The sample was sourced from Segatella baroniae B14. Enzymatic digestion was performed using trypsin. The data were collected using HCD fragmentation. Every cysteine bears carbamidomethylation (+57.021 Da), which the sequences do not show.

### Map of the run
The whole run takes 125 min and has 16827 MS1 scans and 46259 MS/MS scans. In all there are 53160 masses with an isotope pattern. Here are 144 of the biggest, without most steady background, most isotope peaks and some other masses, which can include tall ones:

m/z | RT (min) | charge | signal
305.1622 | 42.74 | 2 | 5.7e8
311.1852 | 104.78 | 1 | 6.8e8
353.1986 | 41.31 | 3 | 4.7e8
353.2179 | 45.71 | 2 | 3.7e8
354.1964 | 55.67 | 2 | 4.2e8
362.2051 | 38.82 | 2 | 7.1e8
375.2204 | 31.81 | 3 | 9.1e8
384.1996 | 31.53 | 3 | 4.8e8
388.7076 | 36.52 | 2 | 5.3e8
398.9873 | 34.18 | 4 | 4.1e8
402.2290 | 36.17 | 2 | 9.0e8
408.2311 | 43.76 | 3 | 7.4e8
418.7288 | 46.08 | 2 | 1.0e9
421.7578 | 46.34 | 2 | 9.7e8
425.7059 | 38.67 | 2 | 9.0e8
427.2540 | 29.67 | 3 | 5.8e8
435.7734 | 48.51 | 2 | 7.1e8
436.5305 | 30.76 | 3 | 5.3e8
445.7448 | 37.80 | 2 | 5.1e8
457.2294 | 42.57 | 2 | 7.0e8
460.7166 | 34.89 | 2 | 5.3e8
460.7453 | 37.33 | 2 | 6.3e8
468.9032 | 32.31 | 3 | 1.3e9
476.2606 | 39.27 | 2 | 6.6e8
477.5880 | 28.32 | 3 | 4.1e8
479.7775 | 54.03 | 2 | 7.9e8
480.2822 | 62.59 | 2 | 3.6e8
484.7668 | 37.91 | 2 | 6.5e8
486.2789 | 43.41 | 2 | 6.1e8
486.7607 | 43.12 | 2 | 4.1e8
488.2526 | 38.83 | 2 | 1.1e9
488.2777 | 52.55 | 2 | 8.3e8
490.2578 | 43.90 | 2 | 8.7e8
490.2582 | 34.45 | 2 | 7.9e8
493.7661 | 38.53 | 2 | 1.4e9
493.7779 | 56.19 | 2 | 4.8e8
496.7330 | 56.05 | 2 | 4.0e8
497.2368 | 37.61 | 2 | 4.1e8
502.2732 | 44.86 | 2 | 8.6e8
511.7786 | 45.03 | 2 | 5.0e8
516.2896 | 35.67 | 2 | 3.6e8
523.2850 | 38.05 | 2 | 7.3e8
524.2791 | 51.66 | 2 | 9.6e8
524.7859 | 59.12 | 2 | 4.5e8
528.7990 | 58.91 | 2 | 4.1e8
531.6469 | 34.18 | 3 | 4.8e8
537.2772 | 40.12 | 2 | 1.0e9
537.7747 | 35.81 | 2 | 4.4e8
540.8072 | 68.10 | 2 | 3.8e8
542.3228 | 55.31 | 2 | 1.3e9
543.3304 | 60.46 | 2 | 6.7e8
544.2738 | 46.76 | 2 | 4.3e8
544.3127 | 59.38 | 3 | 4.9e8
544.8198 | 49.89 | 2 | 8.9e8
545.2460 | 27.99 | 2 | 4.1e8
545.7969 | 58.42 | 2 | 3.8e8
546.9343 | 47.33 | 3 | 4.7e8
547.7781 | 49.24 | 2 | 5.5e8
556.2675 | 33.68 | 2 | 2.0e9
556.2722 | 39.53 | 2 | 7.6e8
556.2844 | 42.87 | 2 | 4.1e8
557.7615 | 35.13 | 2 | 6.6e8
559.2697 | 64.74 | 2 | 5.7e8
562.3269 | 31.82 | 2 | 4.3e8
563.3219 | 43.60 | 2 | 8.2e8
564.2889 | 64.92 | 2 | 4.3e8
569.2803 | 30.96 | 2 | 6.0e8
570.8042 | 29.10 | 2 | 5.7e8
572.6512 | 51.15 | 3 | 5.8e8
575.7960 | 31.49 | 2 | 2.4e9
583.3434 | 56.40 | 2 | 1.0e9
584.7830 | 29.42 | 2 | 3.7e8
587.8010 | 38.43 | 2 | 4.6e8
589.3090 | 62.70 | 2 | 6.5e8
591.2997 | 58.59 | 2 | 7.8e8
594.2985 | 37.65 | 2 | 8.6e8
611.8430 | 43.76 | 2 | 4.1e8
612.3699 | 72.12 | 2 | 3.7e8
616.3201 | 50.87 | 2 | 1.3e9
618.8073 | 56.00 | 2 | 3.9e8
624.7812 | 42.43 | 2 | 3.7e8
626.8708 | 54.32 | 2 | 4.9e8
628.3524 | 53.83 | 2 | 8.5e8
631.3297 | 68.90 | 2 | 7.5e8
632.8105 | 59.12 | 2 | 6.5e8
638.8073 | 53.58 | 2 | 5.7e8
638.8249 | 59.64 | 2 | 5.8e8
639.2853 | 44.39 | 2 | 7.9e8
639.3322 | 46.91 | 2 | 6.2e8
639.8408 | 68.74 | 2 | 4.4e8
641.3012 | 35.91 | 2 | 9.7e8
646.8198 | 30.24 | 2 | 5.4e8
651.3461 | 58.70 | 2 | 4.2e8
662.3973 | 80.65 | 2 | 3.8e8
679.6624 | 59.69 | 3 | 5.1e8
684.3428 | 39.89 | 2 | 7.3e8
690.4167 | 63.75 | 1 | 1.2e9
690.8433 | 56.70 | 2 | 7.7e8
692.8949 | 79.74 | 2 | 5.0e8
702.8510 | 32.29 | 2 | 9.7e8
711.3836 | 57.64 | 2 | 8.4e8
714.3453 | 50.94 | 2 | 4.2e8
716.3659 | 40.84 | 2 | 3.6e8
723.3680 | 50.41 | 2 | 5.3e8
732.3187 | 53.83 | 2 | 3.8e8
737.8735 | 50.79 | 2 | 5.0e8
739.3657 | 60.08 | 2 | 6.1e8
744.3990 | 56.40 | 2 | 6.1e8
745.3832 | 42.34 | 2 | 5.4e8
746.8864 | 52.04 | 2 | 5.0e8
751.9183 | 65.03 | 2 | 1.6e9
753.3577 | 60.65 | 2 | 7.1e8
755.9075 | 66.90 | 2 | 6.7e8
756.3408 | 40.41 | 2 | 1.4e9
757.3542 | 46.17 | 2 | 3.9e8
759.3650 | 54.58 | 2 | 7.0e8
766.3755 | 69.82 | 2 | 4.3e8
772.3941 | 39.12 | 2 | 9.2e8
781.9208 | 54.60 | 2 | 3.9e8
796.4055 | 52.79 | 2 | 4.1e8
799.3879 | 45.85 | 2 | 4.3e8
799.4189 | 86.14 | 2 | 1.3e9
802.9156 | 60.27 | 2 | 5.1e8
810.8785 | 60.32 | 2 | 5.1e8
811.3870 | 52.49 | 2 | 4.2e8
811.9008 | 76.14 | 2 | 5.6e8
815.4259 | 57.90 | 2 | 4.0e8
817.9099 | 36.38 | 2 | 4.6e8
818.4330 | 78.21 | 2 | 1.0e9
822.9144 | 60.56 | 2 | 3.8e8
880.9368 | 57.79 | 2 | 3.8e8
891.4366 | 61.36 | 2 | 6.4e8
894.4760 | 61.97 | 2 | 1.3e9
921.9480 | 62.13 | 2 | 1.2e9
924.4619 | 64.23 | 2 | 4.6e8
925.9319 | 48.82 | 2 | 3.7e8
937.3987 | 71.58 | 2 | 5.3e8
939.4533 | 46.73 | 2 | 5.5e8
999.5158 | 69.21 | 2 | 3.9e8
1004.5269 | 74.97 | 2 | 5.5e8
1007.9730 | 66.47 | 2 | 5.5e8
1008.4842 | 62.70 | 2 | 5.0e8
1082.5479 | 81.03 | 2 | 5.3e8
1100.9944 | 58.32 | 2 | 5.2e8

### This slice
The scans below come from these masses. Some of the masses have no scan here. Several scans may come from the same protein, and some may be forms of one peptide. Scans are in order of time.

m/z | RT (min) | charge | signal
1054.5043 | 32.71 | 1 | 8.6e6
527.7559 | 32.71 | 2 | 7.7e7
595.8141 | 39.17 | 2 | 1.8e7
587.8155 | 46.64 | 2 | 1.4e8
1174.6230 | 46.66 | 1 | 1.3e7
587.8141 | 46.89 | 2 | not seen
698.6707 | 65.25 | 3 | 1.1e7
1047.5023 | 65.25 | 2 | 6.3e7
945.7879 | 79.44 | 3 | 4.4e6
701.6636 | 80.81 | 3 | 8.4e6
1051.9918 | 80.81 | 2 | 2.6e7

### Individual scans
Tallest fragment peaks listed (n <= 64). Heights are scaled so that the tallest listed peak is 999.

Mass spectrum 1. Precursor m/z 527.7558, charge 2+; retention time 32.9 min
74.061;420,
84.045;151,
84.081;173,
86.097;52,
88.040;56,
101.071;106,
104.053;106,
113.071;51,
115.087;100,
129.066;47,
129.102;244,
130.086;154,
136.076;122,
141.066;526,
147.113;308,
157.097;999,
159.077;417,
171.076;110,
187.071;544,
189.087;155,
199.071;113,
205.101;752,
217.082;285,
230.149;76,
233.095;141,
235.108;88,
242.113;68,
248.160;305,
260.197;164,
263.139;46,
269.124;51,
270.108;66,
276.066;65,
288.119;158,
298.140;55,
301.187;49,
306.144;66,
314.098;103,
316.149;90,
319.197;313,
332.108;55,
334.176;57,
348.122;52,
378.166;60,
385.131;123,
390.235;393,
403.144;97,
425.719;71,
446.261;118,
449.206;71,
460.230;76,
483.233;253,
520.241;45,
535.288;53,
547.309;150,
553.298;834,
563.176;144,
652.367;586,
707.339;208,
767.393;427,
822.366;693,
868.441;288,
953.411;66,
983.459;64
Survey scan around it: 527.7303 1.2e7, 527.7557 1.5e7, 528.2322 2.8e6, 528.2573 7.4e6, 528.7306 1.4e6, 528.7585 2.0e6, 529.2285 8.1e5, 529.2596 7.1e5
Match: ADTDVYAATK
Match probability: 0.99
Fragment assignments:
mz,ion
74.061,imm T
84.081,imm K-NH3
88.040,imm D
129.102,y1-H2O
130.086,y1-NH3
136.076,imm Y
147.113,y1
159.077,a2
187.071,b2
189.087,internal DT-CO
199.071,internal DT-H2O
217.082,internal DT
230.149,y2-H2O
235.108,internal YA
248.160,y2
263.139,internal VY
270.108,b3-H2O
288.119,b3
298.140,internal TDV-H2O
301.187,y3-H2O
306.144,internal YAA
314.098,internal DTD-H2O
316.149,internal TDV
319.197,y3
332.108,internal DTD
334.176,internal VYA
378.166,internal DVY
385.131,b4-H2O
390.235,y4
403.144,b4
425.719,y8-H2O++
449.206,internal DVYA
483.233,y9-H2O++
535.288,y5-H2O
553.298,y5
652.367,y6
767.393,y7
868.441,y8
983.459,y9

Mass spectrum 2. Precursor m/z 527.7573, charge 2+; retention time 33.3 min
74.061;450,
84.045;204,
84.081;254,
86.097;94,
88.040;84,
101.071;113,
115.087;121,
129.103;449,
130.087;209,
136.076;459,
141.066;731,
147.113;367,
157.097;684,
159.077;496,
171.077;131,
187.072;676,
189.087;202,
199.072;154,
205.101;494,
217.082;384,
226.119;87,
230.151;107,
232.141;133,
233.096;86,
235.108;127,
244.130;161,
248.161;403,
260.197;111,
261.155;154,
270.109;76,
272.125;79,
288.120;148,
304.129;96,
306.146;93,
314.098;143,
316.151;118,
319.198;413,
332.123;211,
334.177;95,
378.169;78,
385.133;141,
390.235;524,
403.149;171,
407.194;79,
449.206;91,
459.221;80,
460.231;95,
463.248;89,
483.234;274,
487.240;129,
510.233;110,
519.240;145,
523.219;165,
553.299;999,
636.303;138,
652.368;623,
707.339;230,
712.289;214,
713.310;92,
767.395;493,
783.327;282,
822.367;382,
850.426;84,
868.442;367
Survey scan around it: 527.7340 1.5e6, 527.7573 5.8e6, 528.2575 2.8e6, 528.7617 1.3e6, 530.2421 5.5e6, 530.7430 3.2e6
Same precursor as scan 1 and at about the same time. Recurring here: that scan's y1, y2, y3, y4, y5, y6, y7 and y8.
Match: ADTDVYAATK
Match probability: 0.99
Fragment assignments:
mz,ion
74.061,imm T
84.081,imm K-NH3
88.040,imm D
129.103,y1-H2O
130.087,y1-NH3
136.076,imm Y
147.113,y1
159.077,a2
187.072,b2
189.087,internal DT-CO
199.072,internal DT-H2O
217.082,internal DT
226.119,internal AAT-H2O
230.151,y2-H2O
235.108,internal YA
244.130,internal AAT
248.161,y2
270.109,b3-H2O
288.120,b3
306.146,internal YAA
316.151,internal TDV
319.198,y3
334.177,internal VYA
378.169,internal DVY
385.133,b4-H2O
390.235,y4
403.149,b4
407.194,internal YAAT
449.206,internal DVYA
483.234,y9-H2O++
519.240,precursor-NH3++
553.299,y5
652.368,y6
767.395,y7
850.426,y8-H2O
868.442,y8

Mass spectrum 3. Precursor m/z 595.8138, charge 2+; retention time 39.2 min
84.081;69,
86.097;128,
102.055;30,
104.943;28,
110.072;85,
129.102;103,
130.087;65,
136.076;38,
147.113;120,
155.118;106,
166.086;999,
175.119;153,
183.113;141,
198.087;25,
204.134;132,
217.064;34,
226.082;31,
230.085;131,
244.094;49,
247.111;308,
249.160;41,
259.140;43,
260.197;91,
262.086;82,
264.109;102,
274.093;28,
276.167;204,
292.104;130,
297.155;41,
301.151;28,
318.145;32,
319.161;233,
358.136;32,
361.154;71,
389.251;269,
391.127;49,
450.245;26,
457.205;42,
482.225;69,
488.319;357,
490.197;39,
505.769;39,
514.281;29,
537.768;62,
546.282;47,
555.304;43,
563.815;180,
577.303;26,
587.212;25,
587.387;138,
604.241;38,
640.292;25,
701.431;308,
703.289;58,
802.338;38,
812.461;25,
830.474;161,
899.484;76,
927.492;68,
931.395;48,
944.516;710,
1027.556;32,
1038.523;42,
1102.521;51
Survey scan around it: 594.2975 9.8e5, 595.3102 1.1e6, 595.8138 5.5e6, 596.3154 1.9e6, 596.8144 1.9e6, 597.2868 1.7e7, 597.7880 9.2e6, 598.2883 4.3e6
Match: VM(ox)NENVVITR
Match probability: 0.99
Fragment assignments:
mz,ion
86.097,imm L/I
102.055,imm E
175.119,y1
183.113,b2-CH4SO
226.082,internal NE-H2O
244.094,internal NE
247.111,b2
259.140,y2-NH3
262.086,internal M(ox)N
276.167,y2
297.155,b3-CH4SO
358.136,internal NEN
361.154,b3
389.251,y3
391.127,internal M(ox)NE
457.205,internal NENV
488.319,y4
490.197,b4
514.281,y9-CH4SO++
537.768,y9-NH3++
546.282,y9++
563.815,precursor-CH4SO++
587.212,b5-NH3
587.387,y5
604.241,b5
701.431,y6
812.461,y7-H2O
830.474,y7
927.492,y8-NH3
944.516,y8
1027.556,y9-CH4SO

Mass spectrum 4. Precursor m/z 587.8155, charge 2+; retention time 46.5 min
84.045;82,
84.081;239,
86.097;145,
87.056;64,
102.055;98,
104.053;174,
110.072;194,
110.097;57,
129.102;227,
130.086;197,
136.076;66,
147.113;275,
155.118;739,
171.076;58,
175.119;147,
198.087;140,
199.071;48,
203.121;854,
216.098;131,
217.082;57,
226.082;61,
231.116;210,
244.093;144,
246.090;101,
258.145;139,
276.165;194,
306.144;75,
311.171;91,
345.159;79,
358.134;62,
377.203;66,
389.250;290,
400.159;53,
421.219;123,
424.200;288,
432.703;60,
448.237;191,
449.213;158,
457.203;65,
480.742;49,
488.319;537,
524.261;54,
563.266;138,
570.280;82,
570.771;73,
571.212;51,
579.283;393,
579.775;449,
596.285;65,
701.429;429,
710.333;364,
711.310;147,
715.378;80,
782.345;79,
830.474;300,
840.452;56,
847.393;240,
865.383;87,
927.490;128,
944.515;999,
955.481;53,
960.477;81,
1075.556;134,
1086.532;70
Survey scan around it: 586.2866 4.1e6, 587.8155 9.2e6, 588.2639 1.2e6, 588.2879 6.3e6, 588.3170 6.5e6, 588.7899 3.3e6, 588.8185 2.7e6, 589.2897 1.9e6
Against scan 3, the neutral mass is about 16.00 Da lighter. Shared peaks include that scan's y1, y2, y3, y4, y6, y7 and y8. Shifted by that mass: scan 3's b2 to 231.116, b3 to 345.159.
Match: VMNENVVITR
Match probability: 0.99
Fragment assignments:
mz,ion
84.045,imm E-H2O
86.097,imm L/I
87.056,imm N
102.055,imm E
104.053,imm M
175.119,y1
203.121,a2
216.098,internal NE-CO
226.082,internal NE-H2O
231.116,b2
244.093,internal NE
246.090,internal MN
276.165,y2
345.159,b3
358.134,internal NEN
389.250,y3
457.203,internal NENV
488.319,y4
571.212,b5-NH3
701.429,y6
830.474,y7
927.490,y8-NH3
944.515,y8
1075.556,y9

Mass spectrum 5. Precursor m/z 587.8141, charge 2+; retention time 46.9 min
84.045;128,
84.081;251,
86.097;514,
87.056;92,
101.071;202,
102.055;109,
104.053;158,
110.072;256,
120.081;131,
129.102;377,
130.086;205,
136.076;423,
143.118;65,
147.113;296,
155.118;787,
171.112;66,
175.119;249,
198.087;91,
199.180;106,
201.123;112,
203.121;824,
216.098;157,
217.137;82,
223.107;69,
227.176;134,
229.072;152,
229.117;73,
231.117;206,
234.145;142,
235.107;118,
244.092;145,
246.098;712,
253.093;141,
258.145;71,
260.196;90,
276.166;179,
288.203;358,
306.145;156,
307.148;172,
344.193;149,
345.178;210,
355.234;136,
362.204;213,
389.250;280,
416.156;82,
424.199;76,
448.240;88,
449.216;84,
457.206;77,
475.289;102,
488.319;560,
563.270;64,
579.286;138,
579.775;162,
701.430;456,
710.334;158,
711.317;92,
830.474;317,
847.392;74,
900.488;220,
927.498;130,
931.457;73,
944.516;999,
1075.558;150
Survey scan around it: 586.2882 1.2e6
The same precursor as scan 4 and at about the same time. Recurring here: scan 4's y1, y2, y3, y4, y6, y7, y8 and y9.
Match: VMNENVVITR
Match probability: 0.99
Fragment assignments:
mz,ion
84.045,imm E-H2O
86.097,imm L/I
87.056,imm N
102.055,imm E
104.053,imm M
175.119,y1
203.121,a2
231.117,b2
276.166,y2
389.250,y3
457.206,internal NENV
488.319,y4
701.430,y6
830.474,y7
927.498,y8-NH3
944.516,y8
1075.558,y9

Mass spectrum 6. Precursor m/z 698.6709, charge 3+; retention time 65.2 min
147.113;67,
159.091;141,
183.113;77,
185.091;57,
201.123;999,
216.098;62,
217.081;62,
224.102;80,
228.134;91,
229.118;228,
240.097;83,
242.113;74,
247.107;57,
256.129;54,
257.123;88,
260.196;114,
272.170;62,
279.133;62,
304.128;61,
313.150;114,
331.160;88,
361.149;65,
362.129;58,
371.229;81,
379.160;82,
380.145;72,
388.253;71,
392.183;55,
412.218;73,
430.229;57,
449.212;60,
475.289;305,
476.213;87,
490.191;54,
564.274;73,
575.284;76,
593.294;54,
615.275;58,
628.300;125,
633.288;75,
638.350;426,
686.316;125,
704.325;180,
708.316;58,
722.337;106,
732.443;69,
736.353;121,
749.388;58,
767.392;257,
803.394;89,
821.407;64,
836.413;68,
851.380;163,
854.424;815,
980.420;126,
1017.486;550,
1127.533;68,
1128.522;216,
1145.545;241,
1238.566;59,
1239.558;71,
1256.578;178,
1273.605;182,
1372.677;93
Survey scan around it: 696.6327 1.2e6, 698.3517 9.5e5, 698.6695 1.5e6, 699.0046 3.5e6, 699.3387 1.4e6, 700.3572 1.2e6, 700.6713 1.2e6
Match: DLYGTTAVQQYSEYSQLK
Match probability: 0.99
Fragment assignments:
mz,ion
147.113,y1
201.123,a2
216.098,internal SQ
217.081,internal SE
228.134,internal VQ
229.118,b2
257.123,internal QQ
260.196,y2
331.160,internal GTTA
361.149,internal QYS-H2O
371.229,y3-NH3
379.160,internal QYS
380.145,internal YSE
388.253,y3
392.183,b3
475.289,y4
564.274,y9-H2O++
628.300,y10-H2O++
633.288,b6-H2O
638.350,y5
704.325,b7-H2O
722.337,b7
749.388,y6-H2O
767.392,y6
803.394,b8-H2O
821.407,b8
836.413,y7-H2O
854.424,y7
1017.486,y8
1127.533,y9-H2O
1128.522,y9-NH3
1145.545,y9
1256.578,y10-NH3
1273.605,y10
1372.677,y11

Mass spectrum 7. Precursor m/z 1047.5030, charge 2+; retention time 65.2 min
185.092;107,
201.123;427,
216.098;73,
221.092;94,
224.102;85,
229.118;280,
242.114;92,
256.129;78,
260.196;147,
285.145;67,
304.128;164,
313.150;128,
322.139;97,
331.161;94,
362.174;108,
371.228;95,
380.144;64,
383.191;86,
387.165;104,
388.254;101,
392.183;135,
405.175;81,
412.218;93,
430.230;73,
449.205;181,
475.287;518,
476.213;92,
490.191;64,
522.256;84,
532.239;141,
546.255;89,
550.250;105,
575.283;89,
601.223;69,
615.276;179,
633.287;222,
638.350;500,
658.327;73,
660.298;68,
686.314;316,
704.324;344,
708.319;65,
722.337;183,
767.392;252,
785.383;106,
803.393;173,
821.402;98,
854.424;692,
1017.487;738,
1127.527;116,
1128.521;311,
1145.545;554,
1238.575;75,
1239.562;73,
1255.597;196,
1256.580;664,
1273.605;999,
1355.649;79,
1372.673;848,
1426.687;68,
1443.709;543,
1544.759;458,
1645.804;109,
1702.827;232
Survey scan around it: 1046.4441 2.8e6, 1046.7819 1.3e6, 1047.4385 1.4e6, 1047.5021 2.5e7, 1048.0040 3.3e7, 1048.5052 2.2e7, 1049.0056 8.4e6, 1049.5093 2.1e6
Same neutral mass as scan 6, in a different charge state and at about the same time. The peaks in common include scan 6's y4, y5, y6, y7, y8, y9, y10 and y11.
Match: DLYGTTAVQQYSEYSQLK
Match probability: 0.99
Fragment assignments:
mz,ion
201.123,a2
216.098,internal SQ
221.092,internal YG
229.118,b2
260.196,y2
304.128,internal YGT-H2O
322.139,internal YGT
331.161,internal GTTA
371.228,y3-NH3
380.144,internal YSE
388.254,y3
392.183,b3
449.205,b4
475.287,y4
522.256,a5
532.239,b5-H2O
550.250,b5
633.287,b6-H2O
638.350,y5
704.324,b7-H2O
722.337,b7
767.392,y6
803.393,b8-H2O
821.402,b8
854.424,y7
1017.487,y8
1127.527,y9-H2O
1128.521,y9-NH3
1145.545,y9
1255.597,y10-H2O
1256.580,y10-NH3
1273.605,y10
1355.649,y11-NH3
1372.673,y11
1426.687,y12-NH3
1443.709,y12
1544.759,y13
1645.804,y14
1702.827,y15

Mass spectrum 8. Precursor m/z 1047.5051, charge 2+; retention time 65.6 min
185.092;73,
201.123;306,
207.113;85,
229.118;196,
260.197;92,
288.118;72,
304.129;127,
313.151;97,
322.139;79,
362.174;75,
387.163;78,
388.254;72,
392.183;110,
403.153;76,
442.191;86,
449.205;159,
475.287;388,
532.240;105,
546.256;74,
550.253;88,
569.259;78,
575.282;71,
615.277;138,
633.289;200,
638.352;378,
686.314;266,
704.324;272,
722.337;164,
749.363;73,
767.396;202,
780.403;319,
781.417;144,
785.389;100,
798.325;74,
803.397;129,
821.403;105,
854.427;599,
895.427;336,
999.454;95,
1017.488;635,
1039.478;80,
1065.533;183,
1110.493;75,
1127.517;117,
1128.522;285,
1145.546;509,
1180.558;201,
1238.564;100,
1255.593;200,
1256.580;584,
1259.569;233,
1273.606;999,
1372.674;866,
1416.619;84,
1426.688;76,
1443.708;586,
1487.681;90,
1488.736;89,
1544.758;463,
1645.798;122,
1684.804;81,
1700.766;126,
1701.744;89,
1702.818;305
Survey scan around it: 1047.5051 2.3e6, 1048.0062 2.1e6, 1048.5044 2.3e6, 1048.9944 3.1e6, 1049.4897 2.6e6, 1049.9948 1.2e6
Same precursor as scan 7 and at about the same time. The peaks in common include that scan's y8, y9, y10, y11, y12, y13, y14 and y15.
Match: DLYGTTAVQQYSEYSQLK
Match probability: 0.99
Fragment assignments:
mz,ion
201.123,a2
229.118,b2
260.197,y2
304.129,internal YGT-H2O
322.139,internal YGT
388.254,y3
392.183,b3
449.205,b4
475.287,y4
532.240,b5-H2O
550.253,b5
633.289,b6-H2O
638.352,y5
704.324,b7-H2O
722.337,b7
767.396,y6
803.397,b8-H2O
821.403,b8
854.427,y7
1017.488,y8
1128.522,y9-NH3
1145.546,y9
1255.593,y10-H2O
1256.580,y10-NH3
1273.606,y10
1372.674,y11
1426.688,y12-NH3
1443.708,y12
1544.758,y13
1645.798,y14
1684.804,y15-H2O
1702.818,y15

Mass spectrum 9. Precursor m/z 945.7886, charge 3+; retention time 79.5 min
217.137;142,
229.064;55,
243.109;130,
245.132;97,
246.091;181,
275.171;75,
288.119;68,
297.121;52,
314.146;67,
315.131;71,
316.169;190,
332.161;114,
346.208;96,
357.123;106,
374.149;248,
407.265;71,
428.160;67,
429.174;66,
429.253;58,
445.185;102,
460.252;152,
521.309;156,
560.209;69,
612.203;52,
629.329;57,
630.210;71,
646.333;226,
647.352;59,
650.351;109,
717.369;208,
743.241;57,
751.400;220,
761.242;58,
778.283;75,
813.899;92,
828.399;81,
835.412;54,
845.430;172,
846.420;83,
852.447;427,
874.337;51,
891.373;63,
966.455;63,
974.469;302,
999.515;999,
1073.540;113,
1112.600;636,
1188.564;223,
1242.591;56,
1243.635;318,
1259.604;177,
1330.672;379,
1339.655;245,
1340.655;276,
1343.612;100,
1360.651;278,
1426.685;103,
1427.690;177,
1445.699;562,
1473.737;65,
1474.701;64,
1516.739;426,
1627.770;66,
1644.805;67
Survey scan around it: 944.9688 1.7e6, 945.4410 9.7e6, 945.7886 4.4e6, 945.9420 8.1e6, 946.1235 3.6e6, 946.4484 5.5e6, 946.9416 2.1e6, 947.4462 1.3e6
Match: MIALAECGVNNSTITADVEQAWNAGAK selected as M+1
Match probability: 0.99
Fragment assignments:
mz,ion
217.137,a2
243.109,internal NAG
245.132,b2
275.171,y3
288.119,internal TAD
314.146,internal NAGA
316.169,b3
346.208,y4
429.253,b4
460.252,y5
629.329,b6
646.333,y6
717.369,y7
828.399,y8-NH3
845.430,y8
974.469,y9
1073.540,y10
1188.564,y11
1259.604,y12
1343.612,b13-H2O
1360.651,y13
1473.737,y14
1474.701,b14

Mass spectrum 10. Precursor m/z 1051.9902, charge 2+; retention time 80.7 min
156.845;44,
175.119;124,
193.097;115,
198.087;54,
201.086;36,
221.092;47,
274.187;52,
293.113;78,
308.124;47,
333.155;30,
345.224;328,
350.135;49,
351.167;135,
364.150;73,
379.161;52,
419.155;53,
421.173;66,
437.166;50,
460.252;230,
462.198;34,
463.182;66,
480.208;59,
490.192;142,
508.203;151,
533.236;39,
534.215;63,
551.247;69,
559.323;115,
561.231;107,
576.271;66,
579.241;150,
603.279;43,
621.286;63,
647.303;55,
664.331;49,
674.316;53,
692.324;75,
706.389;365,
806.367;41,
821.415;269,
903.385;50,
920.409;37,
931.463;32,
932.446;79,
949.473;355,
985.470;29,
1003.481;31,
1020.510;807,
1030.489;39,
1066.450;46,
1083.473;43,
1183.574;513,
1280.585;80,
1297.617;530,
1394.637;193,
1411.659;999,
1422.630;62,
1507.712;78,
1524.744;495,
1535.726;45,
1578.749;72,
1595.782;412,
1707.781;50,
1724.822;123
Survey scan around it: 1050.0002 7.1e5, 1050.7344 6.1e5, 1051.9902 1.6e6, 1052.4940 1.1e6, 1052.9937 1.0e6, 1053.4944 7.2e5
Match: ASGYEALNNYAQDFVDAVR
Match probability: 0.99
Fragment assignments:
mz,ion
175.119,y1
193.097,internal GY-CO
198.087,b3-H2O
201.086,internal EA
221.092,internal GY
274.187,y2
293.113,internal YE
308.124,internal SGY
345.224,y3
350.135,internal GYE
351.167,a4
364.150,internal YEA
379.161,b4
421.173,internal GYEA
437.166,internal SGYE
460.252,y4
462.198,internal AQDF
480.208,a5
490.192,b5-H2O
508.203,b5
551.247,a6
559.323,y5
561.231,b6-H2O
579.241,b6
664.331,a7
674.316,b7-H2O
692.324,b7
706.389,y6
806.367,b8
821.415,y7
903.385,b9-NH3
920.409,b9
931.463,y8-H2O
932.446,y8-NH3
949.473,y8
1003.481,y9-NH3
1020.510,y9
1066.450,b10-NH3
1083.473,b10
1183.574,y10
1280.585,y11-NH3
1297.617,y11
1394.637,y12-NH3
1411.659,y12
1507.712,y13-NH3
1524.744,y13
1578.749,y14-NH3
1595.782,y14
1724.822,y15

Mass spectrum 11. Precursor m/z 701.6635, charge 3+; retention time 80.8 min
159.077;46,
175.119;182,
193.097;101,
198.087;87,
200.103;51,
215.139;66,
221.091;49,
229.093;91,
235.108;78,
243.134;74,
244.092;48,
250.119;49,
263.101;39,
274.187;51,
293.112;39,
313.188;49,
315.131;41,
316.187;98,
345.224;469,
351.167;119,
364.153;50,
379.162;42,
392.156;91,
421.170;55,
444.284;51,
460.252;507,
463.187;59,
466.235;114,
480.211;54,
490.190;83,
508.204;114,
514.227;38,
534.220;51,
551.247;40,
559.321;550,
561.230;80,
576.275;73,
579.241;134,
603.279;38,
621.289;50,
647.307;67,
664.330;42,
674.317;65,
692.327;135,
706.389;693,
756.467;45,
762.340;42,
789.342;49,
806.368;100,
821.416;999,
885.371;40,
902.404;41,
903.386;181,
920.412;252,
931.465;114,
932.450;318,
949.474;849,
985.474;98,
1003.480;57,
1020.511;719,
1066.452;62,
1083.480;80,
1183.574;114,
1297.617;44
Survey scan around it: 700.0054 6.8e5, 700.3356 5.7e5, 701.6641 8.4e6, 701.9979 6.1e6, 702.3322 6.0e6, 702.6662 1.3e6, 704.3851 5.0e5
Same neutral mass as scan 10, in a different charge state and at about the same time. Shared peaks include scan 10's y4, y5, y6, y7, y8, y9, y10 and y11.
Match: ASGYEALNNYAQDFVDAVR
Match probability: 0.99
Fragment assignments:
mz,ion
159.077,b2
175.119,y1
193.097,internal GY-CO
198.087,b3-H2O
200.103,internal AQ
221.091,internal GY
229.093,internal NN
235.108,internal YA
244.092,internal QD
263.101,internal DF
274.187,y2
293.112,internal YE
315.131,internal AQD
345.224,y3
351.167,a4
364.153,internal YEA
379.162,b4
392.156,internal NNY
421.170,internal GYEA
460.252,y4
466.235,y8-H2O++
480.211,a5
490.190,b5-H2O
508.204,b5
551.247,a6
559.321,y5
561.230,b6-H2O
579.241,b6
664.330,a7
674.317,b7-H2O
692.327,b7
706.389,y6
789.342,b8-NH3
806.368,b8
821.416,y7
902.404,b9-H2O
903.386,b9-NH3
920.412,b9
931.465,y8-H2O
932.450,y8-NH3
949.474,y8
1003.480,y9-NH3
1020.511,y9
1066.452,b10-NH3
1083.480,b10
1183.574,y10
1297.617,y11

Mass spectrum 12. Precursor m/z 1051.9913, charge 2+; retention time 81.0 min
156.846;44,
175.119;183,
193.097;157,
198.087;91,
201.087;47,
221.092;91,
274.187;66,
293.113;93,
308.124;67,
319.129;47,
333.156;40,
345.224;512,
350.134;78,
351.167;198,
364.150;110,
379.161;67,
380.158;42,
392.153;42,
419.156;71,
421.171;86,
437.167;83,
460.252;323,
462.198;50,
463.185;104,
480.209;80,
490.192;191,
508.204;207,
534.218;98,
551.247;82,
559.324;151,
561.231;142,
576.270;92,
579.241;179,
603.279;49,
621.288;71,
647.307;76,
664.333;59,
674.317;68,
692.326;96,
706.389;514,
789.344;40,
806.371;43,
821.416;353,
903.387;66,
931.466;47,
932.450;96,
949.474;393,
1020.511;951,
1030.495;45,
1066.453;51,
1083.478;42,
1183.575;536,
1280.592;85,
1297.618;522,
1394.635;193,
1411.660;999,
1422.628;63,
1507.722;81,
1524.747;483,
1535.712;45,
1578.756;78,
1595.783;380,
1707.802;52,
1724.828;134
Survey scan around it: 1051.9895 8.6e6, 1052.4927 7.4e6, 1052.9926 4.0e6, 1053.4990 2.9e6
Same neutral mass as scan 11, in a different charge state and at about the same time. The peaks in common include scan 11's y4, y5, y6, y7, y8, y9, y10 and y11.
Match: ASGYEALNNYAQDFVDAVR
Match probability: 0.99
Fragment assignments:
mz,ion
175.119,y1
193.097,internal GY-CO
198.087,b3-H2O
201.087,internal EA
221.092,internal GY
274.187,y2
293.113,internal YE
308.124,internal SGY
345.224,y3
350.134,internal GYE
351.167,a4
364.150,internal YEA
379.161,b4
392.153,internal NNY
421.171,internal GYEA
437.167,internal SGYE
460.252,y4
462.198,internal AQDF
480.209,a5
490.192,b5-H2O
508.204,b5
551.247,a6
559.324,y5
561.231,b6-H2O
579.241,b6
664.333,a7
674.317,b7-H2O
692.326,b7
706.389,y6
789.344,b8-NH3
806.371,b8
821.416,y7
903.387,b9-NH3
931.466,y8-H2O
932.450,y8-NH3
949.474,y8
1020.511,y9
1066.453,b10-NH3
1083.478,b10
1183.575,y10
1280.592,y11-NH3
1297.618,y11
1394.635,y12-NH3
1411.660,y12
1507.722,y13-NH3
1524.747,y13
1578.756,y14-NH3
1595.783,y14
1707.802,y15-NH3
1724.828,y15

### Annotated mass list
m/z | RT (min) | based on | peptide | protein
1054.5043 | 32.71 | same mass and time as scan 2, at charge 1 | ADTDVYAATK | B-1,4-endoglucanase (D8DY19)
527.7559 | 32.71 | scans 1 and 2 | ADTDVYAATK | B-1,4-endoglucanase (D8DY19)
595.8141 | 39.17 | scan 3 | VM(ox)NENVVITR | B-1,4-endoglucanase (D8DY19)
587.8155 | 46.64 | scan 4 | VMNENVVITR | B-1,4-endoglucanase (D8DY19)
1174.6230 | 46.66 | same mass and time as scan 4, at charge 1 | VMNENVVITR | B-1,4-endoglucanase (D8DY19)
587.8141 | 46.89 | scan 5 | VMNENVVITR | B-1,4-endoglucanase (D8DY19)
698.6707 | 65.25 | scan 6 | DLYGTTAVQQYSEYSQLK | B-1,4-endoglucanase (D8DY19)
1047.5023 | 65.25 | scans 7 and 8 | DLYGTTAVQQYSEYSQLK | B-1,4-endoglucanase (D8DY19)
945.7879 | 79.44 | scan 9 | MIALAECGVNNSTITADVEQAWNAGAK selected as M+1 | B-1,4-endoglucanase (D8DY19)
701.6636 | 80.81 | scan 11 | ASGYEALNNYAQDFVDAVR | B-1,4-endoglucanase (D8DY19)
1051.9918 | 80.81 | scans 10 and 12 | ASGYEALNNYAQDFVDAVR | B-1,4-endoglucanase (D8DY19)

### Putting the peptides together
- Scans 1, 2, 3, 4, 5, 6, 7, 8, 9, 10, 11 and 12: 5 peptides of B-1,4-endoglucanase (PBR_0368, D8DY19, Segatella baroniae). These scans cover residues 342-359, 366-392, 413-422, 548-557 and 599-617 of its 776 residues.